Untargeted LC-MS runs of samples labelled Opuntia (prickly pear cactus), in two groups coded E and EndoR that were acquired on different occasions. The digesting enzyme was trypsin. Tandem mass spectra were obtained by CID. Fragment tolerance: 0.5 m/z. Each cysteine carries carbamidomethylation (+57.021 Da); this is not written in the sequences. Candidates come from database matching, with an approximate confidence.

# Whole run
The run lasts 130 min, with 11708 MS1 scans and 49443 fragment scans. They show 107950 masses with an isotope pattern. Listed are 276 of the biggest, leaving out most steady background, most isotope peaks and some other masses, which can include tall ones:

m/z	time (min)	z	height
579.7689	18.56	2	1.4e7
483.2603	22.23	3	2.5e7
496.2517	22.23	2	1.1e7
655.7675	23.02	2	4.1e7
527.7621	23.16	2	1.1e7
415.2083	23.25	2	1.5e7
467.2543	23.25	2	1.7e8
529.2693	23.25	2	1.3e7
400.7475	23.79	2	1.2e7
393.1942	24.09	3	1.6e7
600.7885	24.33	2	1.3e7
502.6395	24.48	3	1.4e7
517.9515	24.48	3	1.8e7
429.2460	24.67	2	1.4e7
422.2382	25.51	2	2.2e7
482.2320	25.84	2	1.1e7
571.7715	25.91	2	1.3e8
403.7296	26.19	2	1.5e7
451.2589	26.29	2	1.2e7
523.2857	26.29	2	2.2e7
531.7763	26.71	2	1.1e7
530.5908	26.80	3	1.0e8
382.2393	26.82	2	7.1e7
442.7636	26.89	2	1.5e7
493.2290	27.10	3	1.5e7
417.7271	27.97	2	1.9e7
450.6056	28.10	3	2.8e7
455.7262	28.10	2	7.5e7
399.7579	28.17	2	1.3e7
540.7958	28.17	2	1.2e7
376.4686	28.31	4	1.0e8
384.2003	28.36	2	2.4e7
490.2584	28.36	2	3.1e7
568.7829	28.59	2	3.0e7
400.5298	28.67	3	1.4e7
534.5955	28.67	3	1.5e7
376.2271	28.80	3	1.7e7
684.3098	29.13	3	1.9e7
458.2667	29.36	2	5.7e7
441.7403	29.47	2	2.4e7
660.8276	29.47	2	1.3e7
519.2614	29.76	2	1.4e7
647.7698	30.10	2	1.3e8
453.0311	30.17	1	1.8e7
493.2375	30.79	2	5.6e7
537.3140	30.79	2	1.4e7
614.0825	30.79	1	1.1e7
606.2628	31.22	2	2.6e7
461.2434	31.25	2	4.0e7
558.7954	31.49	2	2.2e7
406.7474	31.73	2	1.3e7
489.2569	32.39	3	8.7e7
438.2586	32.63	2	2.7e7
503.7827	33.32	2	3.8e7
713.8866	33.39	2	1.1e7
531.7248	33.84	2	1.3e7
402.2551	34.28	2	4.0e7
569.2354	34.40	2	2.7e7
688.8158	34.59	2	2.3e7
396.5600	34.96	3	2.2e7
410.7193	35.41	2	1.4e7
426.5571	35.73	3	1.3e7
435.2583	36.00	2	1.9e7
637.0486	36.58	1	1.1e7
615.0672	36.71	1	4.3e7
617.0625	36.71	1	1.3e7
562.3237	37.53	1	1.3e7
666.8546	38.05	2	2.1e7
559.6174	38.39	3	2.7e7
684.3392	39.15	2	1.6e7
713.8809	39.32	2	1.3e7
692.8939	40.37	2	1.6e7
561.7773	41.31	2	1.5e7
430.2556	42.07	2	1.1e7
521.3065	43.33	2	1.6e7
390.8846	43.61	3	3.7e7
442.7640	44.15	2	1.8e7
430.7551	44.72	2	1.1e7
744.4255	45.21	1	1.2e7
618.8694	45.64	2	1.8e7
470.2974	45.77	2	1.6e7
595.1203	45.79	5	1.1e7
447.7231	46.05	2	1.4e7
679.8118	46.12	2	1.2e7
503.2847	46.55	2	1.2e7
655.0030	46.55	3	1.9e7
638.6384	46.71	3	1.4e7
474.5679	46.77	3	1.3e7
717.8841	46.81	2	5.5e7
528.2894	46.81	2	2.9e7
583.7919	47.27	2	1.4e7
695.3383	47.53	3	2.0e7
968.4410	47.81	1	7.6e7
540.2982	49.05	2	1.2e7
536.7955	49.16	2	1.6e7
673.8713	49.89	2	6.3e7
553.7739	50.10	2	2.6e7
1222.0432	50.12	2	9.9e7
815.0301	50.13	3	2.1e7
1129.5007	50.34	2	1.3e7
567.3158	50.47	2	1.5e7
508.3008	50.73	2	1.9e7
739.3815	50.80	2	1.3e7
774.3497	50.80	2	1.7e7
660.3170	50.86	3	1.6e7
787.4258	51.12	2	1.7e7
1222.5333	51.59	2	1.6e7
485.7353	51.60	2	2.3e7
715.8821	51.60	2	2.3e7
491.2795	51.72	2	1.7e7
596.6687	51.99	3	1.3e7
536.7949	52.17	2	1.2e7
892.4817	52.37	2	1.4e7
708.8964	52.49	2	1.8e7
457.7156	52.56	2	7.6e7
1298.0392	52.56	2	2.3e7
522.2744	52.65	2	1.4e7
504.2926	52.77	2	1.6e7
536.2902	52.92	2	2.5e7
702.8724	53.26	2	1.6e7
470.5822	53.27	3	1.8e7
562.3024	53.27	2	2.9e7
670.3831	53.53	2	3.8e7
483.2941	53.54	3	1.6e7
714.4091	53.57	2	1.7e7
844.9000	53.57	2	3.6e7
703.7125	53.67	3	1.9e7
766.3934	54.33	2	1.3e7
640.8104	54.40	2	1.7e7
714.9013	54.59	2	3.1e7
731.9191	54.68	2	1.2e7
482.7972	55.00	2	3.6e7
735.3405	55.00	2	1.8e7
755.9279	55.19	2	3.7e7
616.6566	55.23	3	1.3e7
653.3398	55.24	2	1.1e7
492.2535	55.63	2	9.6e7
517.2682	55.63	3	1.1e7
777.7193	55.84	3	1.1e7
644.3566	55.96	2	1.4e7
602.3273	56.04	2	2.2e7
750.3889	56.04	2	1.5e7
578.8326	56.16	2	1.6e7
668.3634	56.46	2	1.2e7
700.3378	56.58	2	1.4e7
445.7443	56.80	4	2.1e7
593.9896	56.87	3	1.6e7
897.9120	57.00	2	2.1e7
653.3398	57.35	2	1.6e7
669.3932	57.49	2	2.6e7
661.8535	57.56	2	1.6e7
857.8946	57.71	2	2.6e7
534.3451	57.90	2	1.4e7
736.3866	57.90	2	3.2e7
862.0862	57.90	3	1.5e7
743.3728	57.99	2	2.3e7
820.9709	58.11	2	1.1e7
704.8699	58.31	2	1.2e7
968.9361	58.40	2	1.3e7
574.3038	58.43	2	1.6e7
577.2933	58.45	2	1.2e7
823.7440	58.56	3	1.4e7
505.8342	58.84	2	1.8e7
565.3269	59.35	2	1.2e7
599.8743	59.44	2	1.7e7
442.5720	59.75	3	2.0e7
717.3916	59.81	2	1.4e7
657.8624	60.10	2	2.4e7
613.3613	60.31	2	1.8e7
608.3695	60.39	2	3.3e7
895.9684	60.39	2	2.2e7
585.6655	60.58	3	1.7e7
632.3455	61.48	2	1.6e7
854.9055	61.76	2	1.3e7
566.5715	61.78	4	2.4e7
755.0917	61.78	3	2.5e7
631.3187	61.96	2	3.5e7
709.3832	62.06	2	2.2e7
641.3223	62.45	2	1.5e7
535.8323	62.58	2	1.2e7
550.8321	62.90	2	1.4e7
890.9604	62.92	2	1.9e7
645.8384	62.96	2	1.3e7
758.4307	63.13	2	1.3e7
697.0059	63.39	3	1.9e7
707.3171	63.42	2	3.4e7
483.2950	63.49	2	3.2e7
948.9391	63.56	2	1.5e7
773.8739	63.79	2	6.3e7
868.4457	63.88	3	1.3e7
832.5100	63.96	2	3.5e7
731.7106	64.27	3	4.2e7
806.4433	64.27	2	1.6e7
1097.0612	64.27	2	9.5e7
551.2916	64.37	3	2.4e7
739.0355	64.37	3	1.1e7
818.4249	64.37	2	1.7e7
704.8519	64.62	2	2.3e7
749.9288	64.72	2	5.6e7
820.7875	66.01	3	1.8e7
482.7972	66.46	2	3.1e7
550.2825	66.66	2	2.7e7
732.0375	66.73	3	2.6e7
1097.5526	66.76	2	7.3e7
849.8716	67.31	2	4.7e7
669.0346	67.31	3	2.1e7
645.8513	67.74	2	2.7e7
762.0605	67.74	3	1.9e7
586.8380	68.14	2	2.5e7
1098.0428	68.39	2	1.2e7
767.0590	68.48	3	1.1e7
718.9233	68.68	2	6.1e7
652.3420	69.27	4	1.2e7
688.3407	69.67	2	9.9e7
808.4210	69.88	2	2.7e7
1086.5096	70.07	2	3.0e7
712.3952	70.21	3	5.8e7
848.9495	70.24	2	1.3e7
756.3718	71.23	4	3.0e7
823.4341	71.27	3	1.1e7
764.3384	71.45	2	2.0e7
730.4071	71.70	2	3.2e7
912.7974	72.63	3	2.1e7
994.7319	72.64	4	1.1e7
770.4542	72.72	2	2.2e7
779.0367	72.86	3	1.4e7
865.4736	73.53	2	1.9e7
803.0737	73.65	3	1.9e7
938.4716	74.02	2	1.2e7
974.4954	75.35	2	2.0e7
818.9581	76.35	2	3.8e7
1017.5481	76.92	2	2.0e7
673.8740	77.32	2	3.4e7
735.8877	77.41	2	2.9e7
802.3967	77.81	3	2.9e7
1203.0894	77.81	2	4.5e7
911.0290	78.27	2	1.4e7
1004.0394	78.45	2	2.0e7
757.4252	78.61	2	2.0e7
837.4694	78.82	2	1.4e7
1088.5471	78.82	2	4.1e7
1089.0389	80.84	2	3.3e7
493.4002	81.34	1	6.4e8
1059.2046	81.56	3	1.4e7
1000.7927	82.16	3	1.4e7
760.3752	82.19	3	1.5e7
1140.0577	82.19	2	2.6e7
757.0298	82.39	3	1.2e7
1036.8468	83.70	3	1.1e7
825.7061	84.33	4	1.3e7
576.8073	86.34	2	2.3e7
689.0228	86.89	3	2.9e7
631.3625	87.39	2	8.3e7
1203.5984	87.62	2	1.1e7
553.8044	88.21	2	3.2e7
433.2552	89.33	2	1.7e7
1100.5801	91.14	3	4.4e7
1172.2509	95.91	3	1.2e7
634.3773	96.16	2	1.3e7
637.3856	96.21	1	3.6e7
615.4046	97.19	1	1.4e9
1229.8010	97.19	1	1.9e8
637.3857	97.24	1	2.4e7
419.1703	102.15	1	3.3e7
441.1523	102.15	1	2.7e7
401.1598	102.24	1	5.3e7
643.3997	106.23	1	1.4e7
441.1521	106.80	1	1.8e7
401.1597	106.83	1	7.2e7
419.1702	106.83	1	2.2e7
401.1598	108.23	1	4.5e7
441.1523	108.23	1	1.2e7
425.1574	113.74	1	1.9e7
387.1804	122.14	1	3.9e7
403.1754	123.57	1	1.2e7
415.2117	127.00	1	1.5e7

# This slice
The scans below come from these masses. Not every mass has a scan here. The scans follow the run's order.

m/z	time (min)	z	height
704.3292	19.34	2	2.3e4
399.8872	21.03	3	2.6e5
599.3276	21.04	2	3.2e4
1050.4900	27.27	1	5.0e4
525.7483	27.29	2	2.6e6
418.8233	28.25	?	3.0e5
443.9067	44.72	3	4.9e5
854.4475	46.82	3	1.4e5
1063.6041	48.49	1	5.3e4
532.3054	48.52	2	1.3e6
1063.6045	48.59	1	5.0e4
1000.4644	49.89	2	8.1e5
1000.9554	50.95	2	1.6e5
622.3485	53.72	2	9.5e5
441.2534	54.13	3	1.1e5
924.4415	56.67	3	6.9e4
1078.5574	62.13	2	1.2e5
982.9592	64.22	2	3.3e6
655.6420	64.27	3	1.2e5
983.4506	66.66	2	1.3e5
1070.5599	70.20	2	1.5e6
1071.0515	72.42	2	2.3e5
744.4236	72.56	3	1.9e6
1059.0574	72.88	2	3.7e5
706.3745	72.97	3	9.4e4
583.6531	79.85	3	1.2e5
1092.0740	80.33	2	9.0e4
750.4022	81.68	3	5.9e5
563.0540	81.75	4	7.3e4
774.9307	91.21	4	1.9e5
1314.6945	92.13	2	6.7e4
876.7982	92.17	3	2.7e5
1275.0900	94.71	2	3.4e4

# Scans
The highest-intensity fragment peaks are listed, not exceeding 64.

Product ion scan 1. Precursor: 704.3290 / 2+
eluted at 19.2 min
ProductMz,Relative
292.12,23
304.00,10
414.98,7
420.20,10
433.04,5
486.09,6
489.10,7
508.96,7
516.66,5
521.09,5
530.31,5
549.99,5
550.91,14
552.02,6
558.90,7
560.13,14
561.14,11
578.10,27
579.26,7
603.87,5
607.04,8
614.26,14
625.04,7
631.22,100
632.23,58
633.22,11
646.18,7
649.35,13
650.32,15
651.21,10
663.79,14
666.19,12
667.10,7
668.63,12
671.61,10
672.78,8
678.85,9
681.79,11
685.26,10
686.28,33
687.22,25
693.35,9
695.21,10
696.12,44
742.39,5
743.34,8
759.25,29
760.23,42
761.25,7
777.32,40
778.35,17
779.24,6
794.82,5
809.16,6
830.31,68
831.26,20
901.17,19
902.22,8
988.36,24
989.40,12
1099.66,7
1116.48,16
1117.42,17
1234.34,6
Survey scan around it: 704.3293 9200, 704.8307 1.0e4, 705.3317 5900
Rank 1: YQQSAAQPTEER [confident]
Assigned peaks: 304.00 is y2 | 433.04 is y3 | 631.22 is y5 | 759.25 is y6 | 830.31 is y7 | 988.36 is y9 | 1116.48 is y10 | 558.90 is y10^2 | 292.12 is b2 | 420.20 is b3 | 578.10 is b5 | 649.35 is b6 | 777.32 is b7 | 489.10 is b4-H2O | 560.13 is b5-H2O | 760.23 is b7-NH3 | 695.21 is precursor-H2O^2 | 696.12 is precursor-NH3^2 | 579.26 is b5 iso1 | 761.25 is b7-NH3 iso1 | 778.35 is b7 iso1 | 831.26 is y7 iso1 | 989.40 is y9 iso1

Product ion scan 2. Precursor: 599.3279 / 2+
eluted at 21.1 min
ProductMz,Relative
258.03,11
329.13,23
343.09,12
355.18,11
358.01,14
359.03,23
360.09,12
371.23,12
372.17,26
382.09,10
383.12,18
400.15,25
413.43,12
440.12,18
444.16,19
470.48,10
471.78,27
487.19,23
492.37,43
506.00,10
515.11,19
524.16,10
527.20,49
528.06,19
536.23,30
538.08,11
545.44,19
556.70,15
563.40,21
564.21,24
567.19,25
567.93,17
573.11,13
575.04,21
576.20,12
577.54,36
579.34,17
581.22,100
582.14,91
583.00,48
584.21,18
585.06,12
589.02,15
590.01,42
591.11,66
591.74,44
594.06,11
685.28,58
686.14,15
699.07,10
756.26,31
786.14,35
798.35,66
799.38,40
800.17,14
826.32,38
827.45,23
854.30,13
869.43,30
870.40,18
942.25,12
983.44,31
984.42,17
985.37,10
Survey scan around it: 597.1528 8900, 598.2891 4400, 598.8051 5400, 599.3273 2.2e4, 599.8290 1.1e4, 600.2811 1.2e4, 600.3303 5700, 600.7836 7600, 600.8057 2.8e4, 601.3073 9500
Rank 1: TLNAPVDDPKK [confident]
Assigned peaks: 372.17 is y3 | 487.19 is y4 | 798.35 is y7 | 869.43 is y8 | 983.44 is y9 | 492.37 is y9^2 | 329.13 is b3 | 400.15 is b4 | 826.32 is b8 | 355.18 is y3-NH3 | 382.09 is b4-H2O | 383.12 is b4-NH3 | 590.01 is precursor-H2O^2 | 799.38 is y7 iso1 | 827.45 is b8 iso1 | 870.40 is y8 iso1 | 984.42 is y9 iso1

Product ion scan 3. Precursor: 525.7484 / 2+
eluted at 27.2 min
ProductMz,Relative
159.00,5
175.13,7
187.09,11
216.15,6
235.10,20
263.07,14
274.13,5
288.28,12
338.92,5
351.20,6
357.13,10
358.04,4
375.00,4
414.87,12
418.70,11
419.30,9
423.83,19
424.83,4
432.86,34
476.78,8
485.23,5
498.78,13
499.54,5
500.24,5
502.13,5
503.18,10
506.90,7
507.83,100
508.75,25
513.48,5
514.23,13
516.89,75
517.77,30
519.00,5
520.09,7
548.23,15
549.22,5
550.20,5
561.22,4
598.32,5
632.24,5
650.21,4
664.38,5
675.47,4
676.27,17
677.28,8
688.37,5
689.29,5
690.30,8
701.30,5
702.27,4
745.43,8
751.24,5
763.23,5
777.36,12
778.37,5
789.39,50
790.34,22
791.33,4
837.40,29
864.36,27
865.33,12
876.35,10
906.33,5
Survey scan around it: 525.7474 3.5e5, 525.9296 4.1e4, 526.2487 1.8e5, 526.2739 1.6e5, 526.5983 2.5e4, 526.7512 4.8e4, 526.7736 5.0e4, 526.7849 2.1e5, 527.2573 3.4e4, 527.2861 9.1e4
Rank 1: DASTQEMLR [confident]
Assigned peaks: 175.13 is y1 | 288.28 is y2 | 419.30 is y3 | 548.23 is y4 | 676.27 is y5 | 777.36 is y6 | 864.36 is y7 | 432.86 is y7^2 | 187.09 is b2 | 274.13 is b3 | 375.00 is b4 | 503.18 is b5 | 632.24 is b6 | 763.23 is b7 | 876.35 is b8 | 423.83 is y7-H2O^2 | 357.13 is b4-H2O | 485.23 is b5-H2O | 159.00 is a2 | 516.89 is precursor-H2O^2 | 549.22 is y4 iso1 | 677.28 is y5 iso1 | 778.37 is y6 iso1 | 865.33 is y7 iso1

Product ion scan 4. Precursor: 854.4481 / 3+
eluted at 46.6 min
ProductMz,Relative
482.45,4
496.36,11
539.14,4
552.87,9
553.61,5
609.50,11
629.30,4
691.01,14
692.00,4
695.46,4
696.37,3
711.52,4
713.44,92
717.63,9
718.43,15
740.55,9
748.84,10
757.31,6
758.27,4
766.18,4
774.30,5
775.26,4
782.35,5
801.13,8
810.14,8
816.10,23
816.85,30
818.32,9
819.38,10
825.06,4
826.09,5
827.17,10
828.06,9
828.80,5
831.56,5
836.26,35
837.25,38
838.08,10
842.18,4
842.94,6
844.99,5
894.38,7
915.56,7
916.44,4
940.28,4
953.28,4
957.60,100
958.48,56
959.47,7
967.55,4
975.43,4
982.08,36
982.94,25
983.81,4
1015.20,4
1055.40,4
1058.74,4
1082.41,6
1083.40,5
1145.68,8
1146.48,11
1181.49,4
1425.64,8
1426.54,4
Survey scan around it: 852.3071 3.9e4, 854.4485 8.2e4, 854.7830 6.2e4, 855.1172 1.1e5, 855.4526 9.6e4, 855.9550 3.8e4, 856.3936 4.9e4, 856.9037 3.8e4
Rank 1: DRPSLVGEHLIYVSTHQNSGVPR [probable]
Assigned peaks: 629.30 is y6 | 757.31 is y7 | 894.38 is y8 | 1082.41 is y10 | 1181.49 is y11 | 816.10 is y22^3 | 496.36 is b9^2 | 552.87 is b10^2 | 609.50 is b11^2 | 691.01 is b12^2 | 740.55 is b13^2 | 758.27 is y7 iso1 | 1083.40 is y10 iso1

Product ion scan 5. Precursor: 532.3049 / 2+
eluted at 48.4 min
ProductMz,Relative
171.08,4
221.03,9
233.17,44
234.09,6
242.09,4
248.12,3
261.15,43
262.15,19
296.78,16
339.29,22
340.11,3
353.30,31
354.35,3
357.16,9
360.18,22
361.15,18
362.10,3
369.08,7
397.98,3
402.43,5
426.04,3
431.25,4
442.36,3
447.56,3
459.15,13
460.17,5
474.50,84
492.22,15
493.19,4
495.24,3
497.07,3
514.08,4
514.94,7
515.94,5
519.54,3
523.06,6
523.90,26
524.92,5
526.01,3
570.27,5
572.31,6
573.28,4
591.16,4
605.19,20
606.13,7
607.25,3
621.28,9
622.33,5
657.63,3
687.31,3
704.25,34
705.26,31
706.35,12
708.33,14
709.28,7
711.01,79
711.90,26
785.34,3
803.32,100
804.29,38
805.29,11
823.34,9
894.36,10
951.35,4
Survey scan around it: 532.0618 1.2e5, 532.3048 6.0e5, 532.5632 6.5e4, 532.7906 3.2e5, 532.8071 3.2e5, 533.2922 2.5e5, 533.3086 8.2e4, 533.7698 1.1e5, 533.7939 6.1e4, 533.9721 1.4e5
Rank 1: FIVVIDETK [confident]
Assigned peaks: 248.12 is y2 | 492.22 is y4 | 605.19 is y5 | 704.25 is y6 | 803.32 is y7 | 261.15 is b2 | 360.18 is b3 | 459.15 is b4 | 572.31 is b5 | 687.31 is b6 | 785.34 is y7-H2O | 233.17 is a2 | 460.17 is b4 iso1 | 493.19 is y4 iso1 | 606.13 is y5 iso1 | 804.29 is y7 iso1

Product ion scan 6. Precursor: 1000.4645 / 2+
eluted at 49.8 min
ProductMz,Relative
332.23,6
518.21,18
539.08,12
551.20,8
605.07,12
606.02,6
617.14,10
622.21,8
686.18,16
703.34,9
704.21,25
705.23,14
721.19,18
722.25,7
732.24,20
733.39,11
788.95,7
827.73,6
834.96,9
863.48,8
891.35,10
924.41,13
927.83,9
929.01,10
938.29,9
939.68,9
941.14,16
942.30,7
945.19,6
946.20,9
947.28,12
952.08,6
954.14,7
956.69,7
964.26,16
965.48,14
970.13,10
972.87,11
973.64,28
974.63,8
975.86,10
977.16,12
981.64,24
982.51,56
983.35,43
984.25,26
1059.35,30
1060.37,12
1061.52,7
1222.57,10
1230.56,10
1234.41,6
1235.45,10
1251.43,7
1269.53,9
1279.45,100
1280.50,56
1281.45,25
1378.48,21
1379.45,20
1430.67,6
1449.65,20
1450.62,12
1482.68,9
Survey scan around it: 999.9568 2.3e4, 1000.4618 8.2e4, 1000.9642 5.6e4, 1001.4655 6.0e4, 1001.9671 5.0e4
Rank 1: AFSNMAVGYNNVDVDAANK [confident]
Assigned peaks: 332.23 is y3 | 518.21 is y5 | 617.14 is y6 | 732.24 is y7 | 945.19 is y9 | 1059.35 is y10 | 1222.57 is y11 | 1279.45 is y12 | 1378.48 is y13 | 1449.65 is y14 | 891.35 is y17^2 | 551.20 is b5 | 622.21 is b6 | 721.19 is b7 | 941.14 is b9 | 1482.68 is b14 | 605.07 is b6-NH3 | 703.34 is b7-H2O | 704.21 is b7-NH3 | 1251.43 is b12-NH3 | 606.02 is b6-NH3 iso1 | 705.23 is b7-NH3 iso1 | 722.25 is b7 iso1 | 733.39 is y7 iso1 | 942.30 is b9 iso1 | 1060.37 is y10 iso1 | 1280.50 is y12 iso1 | 1379.45 is y13 iso1 | 1450.62 is y14 iso1

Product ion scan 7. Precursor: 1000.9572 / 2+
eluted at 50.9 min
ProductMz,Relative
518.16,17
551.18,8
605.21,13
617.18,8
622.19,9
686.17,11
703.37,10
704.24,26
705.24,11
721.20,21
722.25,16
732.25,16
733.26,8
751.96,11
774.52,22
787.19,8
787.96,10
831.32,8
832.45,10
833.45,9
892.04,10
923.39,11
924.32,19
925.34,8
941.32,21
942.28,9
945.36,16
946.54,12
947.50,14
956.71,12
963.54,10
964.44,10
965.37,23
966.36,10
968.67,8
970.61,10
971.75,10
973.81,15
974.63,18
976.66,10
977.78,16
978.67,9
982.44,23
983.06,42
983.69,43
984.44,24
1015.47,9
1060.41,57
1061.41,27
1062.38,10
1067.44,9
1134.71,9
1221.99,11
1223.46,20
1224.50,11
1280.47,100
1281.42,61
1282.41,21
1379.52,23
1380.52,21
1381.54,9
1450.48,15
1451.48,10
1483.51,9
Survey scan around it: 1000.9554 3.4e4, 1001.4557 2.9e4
Compared with scan 6, the neutral mass is about 0.99 Da heavier. The peaks in common include scan 6's b5, b6, b7, b9, y5, y6 and y7.
Rank 1: AFSNMAVGYNN[+0.9840]VDVDAANK [possible]; AFSNMAVGYN[+0.9840]NVDVDAANK [possible]
Assigned peaks under the best match: 518.16 is y5 | 617.18 is y6 | 732.25 is y7 | 831.32 is y8 | 1060.41 is y10 | 1223.46 is y11 | 1280.47 is y12 | 1379.52 is y13 | 1450.48 is y14 | 892.04 is y17^2 | 965.37 is y18^2 | 551.18 is b5 | 622.19 is b6 | 721.20 is b7 | 941.32 is b9 | 1483.51 is b14 | 605.21 is b6-NH3 | 704.24 is b7-NH3 | 923.39 is b9-H2O | 924.32 is b9-NH3 | 705.24 is b7-NH3 iso1 | 733.26 is y7 iso1 | 925.34 is b9-NH3 iso1 | 942.28 is b9 iso1 | 1061.41 is y10 iso1 | 1224.50 is y11 iso1 | 1281.42 is y12 iso1 | 1380.52 is y13 iso1 | 1451.48 is y14 iso1

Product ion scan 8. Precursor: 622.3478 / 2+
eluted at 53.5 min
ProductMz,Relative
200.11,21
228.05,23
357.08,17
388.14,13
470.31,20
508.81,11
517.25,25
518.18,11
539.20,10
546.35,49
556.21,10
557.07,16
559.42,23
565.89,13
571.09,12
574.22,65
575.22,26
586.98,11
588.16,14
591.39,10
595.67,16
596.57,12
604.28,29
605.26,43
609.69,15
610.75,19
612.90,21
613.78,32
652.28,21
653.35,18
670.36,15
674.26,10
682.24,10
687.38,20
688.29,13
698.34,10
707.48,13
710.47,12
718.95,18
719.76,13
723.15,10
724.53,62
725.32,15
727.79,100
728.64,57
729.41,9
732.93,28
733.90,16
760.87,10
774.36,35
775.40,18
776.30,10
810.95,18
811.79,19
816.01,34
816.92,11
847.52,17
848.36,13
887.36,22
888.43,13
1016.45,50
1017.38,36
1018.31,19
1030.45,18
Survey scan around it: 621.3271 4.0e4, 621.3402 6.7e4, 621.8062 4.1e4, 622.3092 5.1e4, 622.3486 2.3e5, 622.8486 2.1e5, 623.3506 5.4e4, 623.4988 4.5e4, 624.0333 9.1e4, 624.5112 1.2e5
Rank 1: NIELSIGELQK [confident]
Assigned peaks: 388.14 is y3 | 517.25 is y4 | 574.22 is y5 | 687.38 is y6 | 774.36 is y7 | 887.36 is y8 | 1016.45 is y9 | 508.81 is y9^2 | 228.05 is b2 | 357.08 is b3 | 470.31 is b4 | 670.36 is b6 | 539.20 is b5-H2O | 652.28 is b6-H2O | 200.11 is a2 | 556.21 is y5-H2O or y10-H2O^2 | 518.18 is y4 iso1 | 575.22 is y5 iso1 | 775.40 is y7 iso1 | 888.43 is y8 iso1 | 1017.38 is y9 iso1

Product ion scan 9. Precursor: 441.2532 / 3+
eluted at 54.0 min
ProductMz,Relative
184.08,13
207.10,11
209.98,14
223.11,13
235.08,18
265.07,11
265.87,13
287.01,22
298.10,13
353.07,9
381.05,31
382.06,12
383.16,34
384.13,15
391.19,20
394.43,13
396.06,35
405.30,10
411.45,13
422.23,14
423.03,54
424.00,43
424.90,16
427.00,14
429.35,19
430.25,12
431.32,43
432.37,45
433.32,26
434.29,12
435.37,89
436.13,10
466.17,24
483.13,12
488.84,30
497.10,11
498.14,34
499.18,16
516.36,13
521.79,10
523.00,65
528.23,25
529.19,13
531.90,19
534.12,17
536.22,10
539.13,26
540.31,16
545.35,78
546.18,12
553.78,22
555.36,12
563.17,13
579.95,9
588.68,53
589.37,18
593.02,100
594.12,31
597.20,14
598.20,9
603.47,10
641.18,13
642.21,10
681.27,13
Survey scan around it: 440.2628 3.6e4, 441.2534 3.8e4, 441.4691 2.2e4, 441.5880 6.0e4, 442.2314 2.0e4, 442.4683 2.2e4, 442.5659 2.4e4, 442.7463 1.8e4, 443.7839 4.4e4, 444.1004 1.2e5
Rank 1: HPISVFLHMLK [confident]
Assigned peaks: 391.19 is y3 | 528.23 is y4 | 593.02 is y10^2 | 235.08 is b2 | 534.12 is b5 | 681.27 is b6 | 531.90 is b9^2 | 588.68 is b10^2 | 207.10 is a2

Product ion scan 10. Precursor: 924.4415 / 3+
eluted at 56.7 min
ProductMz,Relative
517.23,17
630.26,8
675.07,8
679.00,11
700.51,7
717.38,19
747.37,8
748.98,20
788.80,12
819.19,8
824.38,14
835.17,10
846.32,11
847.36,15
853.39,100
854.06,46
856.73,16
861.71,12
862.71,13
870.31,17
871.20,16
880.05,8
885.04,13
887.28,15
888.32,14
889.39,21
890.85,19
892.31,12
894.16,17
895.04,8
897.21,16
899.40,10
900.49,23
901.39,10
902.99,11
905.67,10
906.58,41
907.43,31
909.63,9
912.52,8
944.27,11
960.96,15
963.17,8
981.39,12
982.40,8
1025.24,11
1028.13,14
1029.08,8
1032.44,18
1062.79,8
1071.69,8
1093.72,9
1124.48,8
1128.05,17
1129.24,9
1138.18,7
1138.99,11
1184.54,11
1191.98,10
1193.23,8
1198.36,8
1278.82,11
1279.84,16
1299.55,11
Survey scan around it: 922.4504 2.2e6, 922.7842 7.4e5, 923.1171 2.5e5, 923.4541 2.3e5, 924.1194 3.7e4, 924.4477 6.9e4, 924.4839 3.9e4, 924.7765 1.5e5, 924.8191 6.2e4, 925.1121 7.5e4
Rank 1: GEPAKGEVEQVENENEWESLQTLR [probable]
Assigned peaks: 517.23 is y4 | 630.26 is y5 | 717.38 is y6 | 846.32 is y7 | 1032.44 is y8 | 824.38 is y13^2 | 897.21 is b9 | 1025.24 is b10 | 1124.48 is b11 | 748.98 is b14^2 | 870.31 is b16^2 | 1028.13 is b18^2 | 1071.69 is b19^2 | 1128.05 is b20^2 | 1191.98 is b21^2 | 700.51 is y6-NH3

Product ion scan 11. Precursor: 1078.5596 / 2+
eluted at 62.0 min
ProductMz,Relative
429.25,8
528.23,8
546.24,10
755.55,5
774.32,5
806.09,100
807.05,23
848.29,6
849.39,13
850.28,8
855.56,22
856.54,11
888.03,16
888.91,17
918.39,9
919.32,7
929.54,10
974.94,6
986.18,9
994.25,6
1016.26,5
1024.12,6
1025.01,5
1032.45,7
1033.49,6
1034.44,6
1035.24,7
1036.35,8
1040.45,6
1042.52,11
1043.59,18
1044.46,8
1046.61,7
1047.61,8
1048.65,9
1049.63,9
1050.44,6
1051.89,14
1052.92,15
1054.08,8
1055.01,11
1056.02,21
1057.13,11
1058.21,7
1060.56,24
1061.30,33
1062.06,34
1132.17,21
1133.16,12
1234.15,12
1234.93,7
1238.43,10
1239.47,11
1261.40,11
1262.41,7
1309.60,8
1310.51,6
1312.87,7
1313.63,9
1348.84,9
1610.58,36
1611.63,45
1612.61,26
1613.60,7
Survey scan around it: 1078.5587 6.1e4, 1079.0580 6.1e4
Rank 1: SVLFVPGM[+15.9949]APLNNEDVVNPK [probable]
Assigned peaks: 1238.43 is y11 | 1309.60 is y12 | 1610.58 is y15 | 806.09 is y15^2 | 855.56 is y16^2 | 1035.24 is y19^2 | 546.24 is b5 | 918.39 is b9 | 429.25 is b4-H2O | 528.23 is b5-H2O | 1310.51 is y12 iso1

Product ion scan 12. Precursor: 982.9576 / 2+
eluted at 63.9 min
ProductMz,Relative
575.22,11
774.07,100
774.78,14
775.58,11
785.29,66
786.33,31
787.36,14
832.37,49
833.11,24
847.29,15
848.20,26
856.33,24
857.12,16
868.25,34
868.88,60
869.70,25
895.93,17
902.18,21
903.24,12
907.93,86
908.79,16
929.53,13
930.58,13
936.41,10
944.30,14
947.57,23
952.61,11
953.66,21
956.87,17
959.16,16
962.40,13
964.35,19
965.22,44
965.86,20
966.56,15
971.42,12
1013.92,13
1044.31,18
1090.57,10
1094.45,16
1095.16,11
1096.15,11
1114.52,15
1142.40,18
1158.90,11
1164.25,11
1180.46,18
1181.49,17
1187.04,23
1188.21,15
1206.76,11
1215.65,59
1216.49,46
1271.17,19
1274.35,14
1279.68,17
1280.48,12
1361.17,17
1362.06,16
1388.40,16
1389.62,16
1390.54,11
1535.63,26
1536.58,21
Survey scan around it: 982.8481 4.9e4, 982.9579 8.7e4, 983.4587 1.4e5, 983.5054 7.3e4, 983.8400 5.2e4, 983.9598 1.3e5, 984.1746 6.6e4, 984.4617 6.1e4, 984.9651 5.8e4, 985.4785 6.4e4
Rank 1: CGLVFNCEEAPLDVDVK [probable]
Assigned peaks: 575.22 is y5 | 785.29 is y7 | 856.33 is y8 | 1114.52 is y10 | 1274.35 is y11 | 1388.40 is y12 | 1535.63 is y13 | 1180.46 is b10 | 833.11 is b7-H2O | 962.40 is b8-H2O | 786.33 is y7 iso1 | 1181.49 is b10 iso1 | 1536.58 is y13 iso1

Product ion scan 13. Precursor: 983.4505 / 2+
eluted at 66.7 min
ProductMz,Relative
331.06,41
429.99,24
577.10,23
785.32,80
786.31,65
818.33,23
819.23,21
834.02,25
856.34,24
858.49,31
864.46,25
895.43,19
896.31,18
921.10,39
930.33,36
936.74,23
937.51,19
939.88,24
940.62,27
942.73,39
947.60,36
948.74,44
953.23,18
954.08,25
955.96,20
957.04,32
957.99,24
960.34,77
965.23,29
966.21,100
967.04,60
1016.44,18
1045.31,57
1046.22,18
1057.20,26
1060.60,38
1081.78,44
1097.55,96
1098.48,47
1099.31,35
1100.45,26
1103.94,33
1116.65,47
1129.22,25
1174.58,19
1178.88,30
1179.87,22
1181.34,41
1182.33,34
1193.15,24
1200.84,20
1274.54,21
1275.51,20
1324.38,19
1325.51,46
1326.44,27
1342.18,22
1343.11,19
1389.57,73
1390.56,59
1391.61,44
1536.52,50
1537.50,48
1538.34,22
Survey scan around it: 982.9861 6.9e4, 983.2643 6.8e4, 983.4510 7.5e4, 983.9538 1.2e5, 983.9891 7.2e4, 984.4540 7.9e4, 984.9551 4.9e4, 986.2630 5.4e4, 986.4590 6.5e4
Relative to scan 12, the neutral mass is about 0.99 Da heavier. Recurring here: scan 12's y7, y8 and y11.
Rank 1: CGLVFN[+0.9840]CEEAPLDVDVK [likely]
Assigned peaks: 785.32 is y7 | 856.34 is y8 | 1274.54 is y11 | 1389.57 is y12 | 1536.52 is y13 | 818.33 is y14^2 | 331.06 is b3 | 429.99 is b4 | 577.10 is b5 | 1181.34 is b10 | 1182.33 is b10 iso1 | 1275.51 is y11 iso1 | 1390.56 is y12 iso1 | 1537.50 is y13 iso1

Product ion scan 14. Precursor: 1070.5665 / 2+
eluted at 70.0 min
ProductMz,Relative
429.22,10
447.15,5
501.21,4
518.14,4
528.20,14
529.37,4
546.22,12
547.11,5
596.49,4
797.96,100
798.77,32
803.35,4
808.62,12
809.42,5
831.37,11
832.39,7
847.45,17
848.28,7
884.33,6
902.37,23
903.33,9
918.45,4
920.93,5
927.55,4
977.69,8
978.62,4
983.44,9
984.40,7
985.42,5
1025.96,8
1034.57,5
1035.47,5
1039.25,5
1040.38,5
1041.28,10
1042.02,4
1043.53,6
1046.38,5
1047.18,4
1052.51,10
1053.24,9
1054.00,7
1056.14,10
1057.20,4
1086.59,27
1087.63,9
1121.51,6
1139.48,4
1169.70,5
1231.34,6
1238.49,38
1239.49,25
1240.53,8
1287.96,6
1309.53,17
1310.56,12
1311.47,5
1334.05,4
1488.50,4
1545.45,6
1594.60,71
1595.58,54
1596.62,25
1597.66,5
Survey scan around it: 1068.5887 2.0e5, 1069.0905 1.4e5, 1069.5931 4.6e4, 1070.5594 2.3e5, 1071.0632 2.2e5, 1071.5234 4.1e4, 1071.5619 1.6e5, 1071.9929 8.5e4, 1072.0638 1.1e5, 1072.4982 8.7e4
Relative to scan 11, the neutral mass is about 15.99 Da lighter. Shared peaks include scan 11's b5, y11 and y12. Shifted by that mass, divided by the ion's charge: that scan's b9 to 902.37, y15 to 1594.60, y15^2 to 797.96, y16^2 to 847.45.
Rank 1: SVLFVPGMAPLNNEDVVNPK [probable]
Assigned peaks: 1238.49 is y11 | 1309.53 is y12 | 1594.60 is y15 | 797.96 is y15^2 | 847.45 is y16^2 | 920.93 is y17^2 | 977.69 is y18^2 | 447.15 is b4 | 546.22 is b5 | 831.37 is b8 | 902.37 is b9 | 429.22 is b4-H2O | 528.20 is b5-H2O | 884.33 is b9-H2O | 518.14 is a5 | 803.35 is a8 | 529.37 is b5-H2O iso1 | 547.11 is b5 iso1 | 832.39 is b8 iso1 | 903.33 is b9 iso1 | 1239.49 is y11 iso1 | 1310.56 is y12 iso1 | 1595.58 is y15 iso1

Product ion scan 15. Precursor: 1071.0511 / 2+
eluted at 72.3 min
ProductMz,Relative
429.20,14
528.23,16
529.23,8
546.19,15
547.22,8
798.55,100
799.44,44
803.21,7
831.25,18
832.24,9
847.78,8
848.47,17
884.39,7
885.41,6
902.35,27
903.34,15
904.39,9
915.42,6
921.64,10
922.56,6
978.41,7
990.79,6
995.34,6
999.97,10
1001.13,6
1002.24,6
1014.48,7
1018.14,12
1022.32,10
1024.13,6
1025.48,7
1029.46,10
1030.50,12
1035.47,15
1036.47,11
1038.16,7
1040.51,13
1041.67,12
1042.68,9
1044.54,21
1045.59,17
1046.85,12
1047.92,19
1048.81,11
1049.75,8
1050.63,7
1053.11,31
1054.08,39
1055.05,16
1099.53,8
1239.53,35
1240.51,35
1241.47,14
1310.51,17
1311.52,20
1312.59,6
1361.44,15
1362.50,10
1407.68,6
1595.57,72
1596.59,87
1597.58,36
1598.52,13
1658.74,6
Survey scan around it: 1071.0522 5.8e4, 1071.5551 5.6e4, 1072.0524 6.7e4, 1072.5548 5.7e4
Rank 1: SVLFVPGMAPLNN[+0.9840]EDVVNPK [possible]; SVLFVPGMAPLNNEDVVN[+0.9840]PK [unlikely]
Assigned peaks under the best match: 915.42 is y8 | 1029.46 is y9 | 1239.53 is y11 | 1310.51 is y12 | 1595.57 is y15 | 798.55 is y15^2 | 847.78 is y16^2 | 921.64 is y17^2 | 978.41 is y18^2 | 546.19 is b5 | 831.25 is b8 | 902.35 is b9 | 429.20 is b4-H2O | 528.23 is b5-H2O | 884.39 is b9-H2O | 803.21 is a8 | 832.24 is b8 iso1 | 903.34 is b9 iso1 | 1596.59 is y15 iso1

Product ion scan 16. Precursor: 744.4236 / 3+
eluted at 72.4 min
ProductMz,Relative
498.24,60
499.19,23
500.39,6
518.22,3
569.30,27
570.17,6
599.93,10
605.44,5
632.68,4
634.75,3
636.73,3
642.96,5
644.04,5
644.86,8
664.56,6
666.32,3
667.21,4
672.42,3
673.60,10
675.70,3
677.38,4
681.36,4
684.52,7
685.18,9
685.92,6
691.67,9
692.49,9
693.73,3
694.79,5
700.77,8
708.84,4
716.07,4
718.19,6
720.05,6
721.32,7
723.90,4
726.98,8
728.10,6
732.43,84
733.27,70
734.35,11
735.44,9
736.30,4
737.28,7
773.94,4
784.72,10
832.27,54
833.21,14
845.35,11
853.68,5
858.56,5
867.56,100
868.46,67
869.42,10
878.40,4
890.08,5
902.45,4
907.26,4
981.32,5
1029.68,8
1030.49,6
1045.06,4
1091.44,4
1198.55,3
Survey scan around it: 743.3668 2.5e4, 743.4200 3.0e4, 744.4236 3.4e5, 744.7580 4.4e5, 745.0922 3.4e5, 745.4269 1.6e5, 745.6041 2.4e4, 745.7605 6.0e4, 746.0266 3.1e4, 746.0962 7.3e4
Rank 1: RVPIVVTGNDFSTLYAPLIR [probable]
Assigned peaks: 498.24 is y4 | 569.30 is y5 | 732.43 is y6 | 845.35 is y7 | 784.72 is y14^2 | 1198.55 is b11 | 599.93 is b11^2 | 832.27 is b15^2 | 867.56 is b16^2 | 685.18 is b13-H2O^2 or b13-NH3^2 | 499.19 is y4 iso1 | 570.17 is y5 iso1

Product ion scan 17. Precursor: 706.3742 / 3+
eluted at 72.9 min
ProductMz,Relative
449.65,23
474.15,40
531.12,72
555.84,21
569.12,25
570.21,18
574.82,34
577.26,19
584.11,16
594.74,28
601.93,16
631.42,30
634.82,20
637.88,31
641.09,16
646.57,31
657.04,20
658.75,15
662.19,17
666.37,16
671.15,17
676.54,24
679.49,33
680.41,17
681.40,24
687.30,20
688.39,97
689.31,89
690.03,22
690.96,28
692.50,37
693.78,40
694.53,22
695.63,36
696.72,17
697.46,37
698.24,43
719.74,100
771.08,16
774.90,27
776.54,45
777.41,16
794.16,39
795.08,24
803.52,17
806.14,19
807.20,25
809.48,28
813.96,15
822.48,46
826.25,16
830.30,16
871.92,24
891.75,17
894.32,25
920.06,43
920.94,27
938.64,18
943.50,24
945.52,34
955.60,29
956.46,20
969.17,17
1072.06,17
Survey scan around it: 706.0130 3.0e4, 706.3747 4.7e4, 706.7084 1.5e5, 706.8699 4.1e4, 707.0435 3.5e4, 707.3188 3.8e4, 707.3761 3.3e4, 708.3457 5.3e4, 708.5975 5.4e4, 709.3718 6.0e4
Rank 1: IQLLTPNIGVVYSGMGPDSR [confident]
Assigned peaks: 474.15 is y4 | 531.12 is y5 | 662.19 is y6 | 806.14 is y8 | 969.17 is y9 | 774.90 is y15^2 | 938.64 is y18^2 | 666.37 is b6 | 574.82 is b11^2 | 794.16 is b15^2 | 822.48 is b16^2

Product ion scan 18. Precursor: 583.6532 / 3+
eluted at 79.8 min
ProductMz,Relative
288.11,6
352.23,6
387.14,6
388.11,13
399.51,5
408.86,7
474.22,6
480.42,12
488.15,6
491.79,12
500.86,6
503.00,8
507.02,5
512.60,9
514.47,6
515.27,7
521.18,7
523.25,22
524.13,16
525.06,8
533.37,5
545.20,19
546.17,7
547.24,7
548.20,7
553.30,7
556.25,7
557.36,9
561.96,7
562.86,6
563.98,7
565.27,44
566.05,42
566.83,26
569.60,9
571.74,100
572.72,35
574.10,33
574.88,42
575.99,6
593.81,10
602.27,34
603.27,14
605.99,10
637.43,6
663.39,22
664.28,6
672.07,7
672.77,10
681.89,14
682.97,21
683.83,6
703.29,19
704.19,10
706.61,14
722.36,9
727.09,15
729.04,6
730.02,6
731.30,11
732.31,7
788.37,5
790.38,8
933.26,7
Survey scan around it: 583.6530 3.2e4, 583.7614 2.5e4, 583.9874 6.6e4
Rank 1: EYLDDIAILTGGTVIR [confident]
Assigned peaks: 288.11 is y2 | 387.14 is y3 | 488.15 is y4 | 545.20 is y5 | 602.27 is y6 | 703.29 is y7 | 408.86 is y8^2 | 500.86 is y10^2 | 557.36 is y11^2 | 729.04 is y14^2 | 521.18 is b4 | 933.26 is b8 | 574.10 is b10^2 | 681.89 is b13^2 | 491.79 is y10-H2O^2 | 605.99 is y12-H2O^2 | 663.39 is y13-H2O^2 | 388.11 is b3-H2O | 565.27 is b10-H2O^2 | 593.81 is b11-H2O^2 | 722.36 is b14-H2O^2 | 672.77 is y13^2 or b13-H2O^2 | 731.30 is b14^2 or b6-H2O | 546.17 is y5 iso1 | 603.27 is y6 iso1 | 704.19 is y7 iso1

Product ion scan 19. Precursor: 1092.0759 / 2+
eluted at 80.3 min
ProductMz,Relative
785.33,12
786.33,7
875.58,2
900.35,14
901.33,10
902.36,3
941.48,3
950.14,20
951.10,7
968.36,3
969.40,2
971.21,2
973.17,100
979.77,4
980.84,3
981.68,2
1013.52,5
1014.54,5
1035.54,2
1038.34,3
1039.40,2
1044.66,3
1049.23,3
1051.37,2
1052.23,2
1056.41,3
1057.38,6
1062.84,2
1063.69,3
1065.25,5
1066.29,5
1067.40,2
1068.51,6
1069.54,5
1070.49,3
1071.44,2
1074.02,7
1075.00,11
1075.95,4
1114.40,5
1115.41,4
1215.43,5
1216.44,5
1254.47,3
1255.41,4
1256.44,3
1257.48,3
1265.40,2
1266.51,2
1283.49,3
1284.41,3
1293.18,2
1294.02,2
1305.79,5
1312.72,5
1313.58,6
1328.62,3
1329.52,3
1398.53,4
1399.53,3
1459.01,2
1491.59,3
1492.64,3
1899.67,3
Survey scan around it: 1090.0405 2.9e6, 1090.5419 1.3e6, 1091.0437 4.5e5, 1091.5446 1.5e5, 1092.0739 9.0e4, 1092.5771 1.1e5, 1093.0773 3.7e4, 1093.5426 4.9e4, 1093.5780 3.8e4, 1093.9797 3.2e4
Rank 1: GAGVPYFYLTTLDPTAANALK [confident]
Assigned peaks: 785.33 is y8 | 900.35 is y9 | 1013.52 is y10 | 1114.40 is y11 | 1215.43 is y12 | 1328.62 is y13 | 1491.59 is y14 | 950.14 is y17^2 | 968.36 is b9 | 1283.49 is b12 | 1398.53 is b13 | 1051.37 is b10-H2O | 786.33 is y8 iso1 | 969.40 is b9 iso1 | 1115.41 is y11 iso1 | 1284.41 is b12 iso1 | 1329.52 is y13 iso1 | 1399.53 is b13 iso1 | 1492.64 is y14 iso1

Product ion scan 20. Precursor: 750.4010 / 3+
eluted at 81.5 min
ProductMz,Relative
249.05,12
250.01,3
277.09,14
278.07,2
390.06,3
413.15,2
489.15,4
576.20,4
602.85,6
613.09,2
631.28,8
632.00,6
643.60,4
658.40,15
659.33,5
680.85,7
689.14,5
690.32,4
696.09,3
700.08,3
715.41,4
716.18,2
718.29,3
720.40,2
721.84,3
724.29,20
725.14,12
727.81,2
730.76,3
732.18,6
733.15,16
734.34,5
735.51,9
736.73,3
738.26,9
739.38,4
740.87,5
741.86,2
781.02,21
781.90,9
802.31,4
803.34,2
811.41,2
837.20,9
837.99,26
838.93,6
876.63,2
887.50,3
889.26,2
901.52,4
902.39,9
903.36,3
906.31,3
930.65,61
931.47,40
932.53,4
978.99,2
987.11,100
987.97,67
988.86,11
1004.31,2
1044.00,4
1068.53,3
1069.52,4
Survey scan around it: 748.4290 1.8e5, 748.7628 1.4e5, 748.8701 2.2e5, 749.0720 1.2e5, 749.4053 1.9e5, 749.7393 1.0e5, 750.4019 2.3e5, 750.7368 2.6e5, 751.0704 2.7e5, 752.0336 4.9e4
Rank 1: YLIGEILSVGSEVEEVEAGKK [confident]
Assigned peaks: 602.85 is y11^2 | 724.29 is y14^2 | 781.02 is y15^2 | 902.39 is y17^2 | 930.65 is y18^2 | 987.11 is y19^2 | 658.40 is y19^3 | 277.09 is b2

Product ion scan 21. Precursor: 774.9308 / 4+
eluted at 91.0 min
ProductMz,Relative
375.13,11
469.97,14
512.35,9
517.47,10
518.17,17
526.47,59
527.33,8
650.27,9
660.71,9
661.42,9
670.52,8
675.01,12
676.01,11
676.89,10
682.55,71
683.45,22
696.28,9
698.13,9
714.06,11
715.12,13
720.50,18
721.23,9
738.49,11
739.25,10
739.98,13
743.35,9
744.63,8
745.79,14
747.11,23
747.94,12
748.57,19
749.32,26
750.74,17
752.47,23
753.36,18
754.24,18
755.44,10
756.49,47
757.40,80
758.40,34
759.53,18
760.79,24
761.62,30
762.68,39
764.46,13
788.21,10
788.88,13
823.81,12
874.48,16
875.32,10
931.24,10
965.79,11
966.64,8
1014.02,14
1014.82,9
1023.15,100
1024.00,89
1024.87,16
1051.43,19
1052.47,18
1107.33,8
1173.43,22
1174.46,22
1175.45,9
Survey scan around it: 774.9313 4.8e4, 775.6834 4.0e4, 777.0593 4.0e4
Rank 1: GNRPSLSLLLPSLTAYNVGQLLAIYEHR at M+1 [probable]
Assigned peaks: 874.48 is y15^2 | 931.24 is y16^2 | 1023.15 is y18^2 | 682.55 is y18^3 | 512.35 is b5 | 469.97 is b9^2 | 526.47 is b10^2 | 675.01 is b13^2

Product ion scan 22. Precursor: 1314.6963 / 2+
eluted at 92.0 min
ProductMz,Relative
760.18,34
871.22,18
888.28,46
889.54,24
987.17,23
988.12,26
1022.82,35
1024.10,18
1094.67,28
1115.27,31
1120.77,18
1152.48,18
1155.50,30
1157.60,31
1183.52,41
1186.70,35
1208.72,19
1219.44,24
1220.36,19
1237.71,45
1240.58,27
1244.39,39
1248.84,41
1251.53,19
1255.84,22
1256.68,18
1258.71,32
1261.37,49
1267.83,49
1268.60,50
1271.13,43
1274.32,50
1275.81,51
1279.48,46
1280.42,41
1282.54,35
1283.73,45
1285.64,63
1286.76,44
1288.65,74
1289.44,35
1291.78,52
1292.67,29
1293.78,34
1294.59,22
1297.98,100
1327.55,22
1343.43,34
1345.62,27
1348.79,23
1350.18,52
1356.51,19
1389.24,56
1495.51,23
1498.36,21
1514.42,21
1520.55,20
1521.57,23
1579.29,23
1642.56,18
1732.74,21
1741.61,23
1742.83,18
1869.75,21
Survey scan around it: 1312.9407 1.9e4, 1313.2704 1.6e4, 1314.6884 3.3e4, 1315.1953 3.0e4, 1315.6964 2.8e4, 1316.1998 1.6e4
Rank 1: VLLDGSPESPLEYIQVQIANVESK [probable]
Assigned peaks: 760.18 is y7 | 888.28 is y8 | 1520.55 is y13 | 1022.82 is y18^2 | 1094.67 is y20^2 | 1208.72 is y22^2 | 1237.71 is b12 | 1521.57 is y13 iso1

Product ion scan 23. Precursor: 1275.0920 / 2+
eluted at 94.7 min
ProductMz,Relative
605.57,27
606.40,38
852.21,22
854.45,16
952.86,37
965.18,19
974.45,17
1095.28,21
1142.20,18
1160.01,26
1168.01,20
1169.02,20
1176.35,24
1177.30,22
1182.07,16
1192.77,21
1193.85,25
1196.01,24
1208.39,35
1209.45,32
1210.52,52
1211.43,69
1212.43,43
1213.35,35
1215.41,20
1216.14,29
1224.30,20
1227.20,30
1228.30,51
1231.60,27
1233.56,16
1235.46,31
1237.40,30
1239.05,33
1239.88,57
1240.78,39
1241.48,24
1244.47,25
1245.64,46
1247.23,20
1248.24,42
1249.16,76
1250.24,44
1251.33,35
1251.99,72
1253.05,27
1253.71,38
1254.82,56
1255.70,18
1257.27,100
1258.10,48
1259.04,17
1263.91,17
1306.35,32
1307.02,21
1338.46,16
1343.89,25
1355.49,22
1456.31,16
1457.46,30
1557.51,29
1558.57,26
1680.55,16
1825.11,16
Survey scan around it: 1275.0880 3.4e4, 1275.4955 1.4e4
Rank 1: DAQNTFAMLTTFNEIDMTNLMK [probable]
Assigned peaks: 606.40 is y5 | 852.21 is y7 | 1208.39 is y10 | 1355.49 is y11 | 1557.51 is y13 | 1182.07 is y20^2 | 974.45 is b9-H2O | 1209.45 is y10 iso1 | 1558.57 is y13 iso1

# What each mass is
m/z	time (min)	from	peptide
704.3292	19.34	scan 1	YQQSAAQPTEER
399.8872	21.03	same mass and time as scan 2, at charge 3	TLNAPVDDPKK
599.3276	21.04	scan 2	TLNAPVDDPKK
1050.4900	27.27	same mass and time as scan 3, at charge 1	DASTQEMLR
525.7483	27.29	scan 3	DASTQEMLR
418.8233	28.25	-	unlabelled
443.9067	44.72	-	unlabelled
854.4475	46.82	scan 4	DRPSLVGEHLIYVSTHQNSGVPR
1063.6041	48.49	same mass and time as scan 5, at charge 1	FIVVIDETK
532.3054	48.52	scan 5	FIVVIDETK
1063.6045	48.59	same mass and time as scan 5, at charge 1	FIVVIDETK
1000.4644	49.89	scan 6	AFSNMAVGYNNVDVDAANK
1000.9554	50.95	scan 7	AFSNMAVGYNN[+0.9840]VDVDAANK (site uncertain)
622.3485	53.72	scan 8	NIELSIGELQK
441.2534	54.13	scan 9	HPISVFLHMLK
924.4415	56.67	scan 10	GEPAKGEVEQVENENEWESLQTLR
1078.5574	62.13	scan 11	SVLFVPGM[+15.9949]APLNNEDVVNPK
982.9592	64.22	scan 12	CGLVFNCEEAPLDVDVK
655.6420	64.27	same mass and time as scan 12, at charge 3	CGLVFNCEEAPLDVDVK
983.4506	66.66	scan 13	CGLVFN[+0.9840]CEEAPLDVDVK (uncertain)
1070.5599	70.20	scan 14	SVLFVPGMAPLNNEDVVNPK
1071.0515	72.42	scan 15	SVLFVPGMAPLNN[+0.9840]EDVVNPK (only a guess)
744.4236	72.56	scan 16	RVPIVVTGNDFSTLYAPLIR
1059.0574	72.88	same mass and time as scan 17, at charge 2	IQLLTPNIGVVYSGMGPDSR
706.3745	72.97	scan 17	IQLLTPNIGVVYSGMGPDSR
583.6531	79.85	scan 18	EYLDDIAILTGGTVIR
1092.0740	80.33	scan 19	GAGVPYFYLTTLDPTAANALK
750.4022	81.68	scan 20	YLIGEILSVGSEVEEVEAGKK
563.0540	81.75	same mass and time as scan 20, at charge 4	YLIGEILSVGSEVEEVEAGKK
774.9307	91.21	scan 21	GNRPSLSLLLPSLTAYNVGQLLAIYEHR at M+1
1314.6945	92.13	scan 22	VLLDGSPESPLEYIQVQIANVESK
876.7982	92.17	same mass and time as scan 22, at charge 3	VLLDGSPESPLEYIQVQIANVESK
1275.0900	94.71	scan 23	DAQNTFAMLTTFNEIDMTNLMK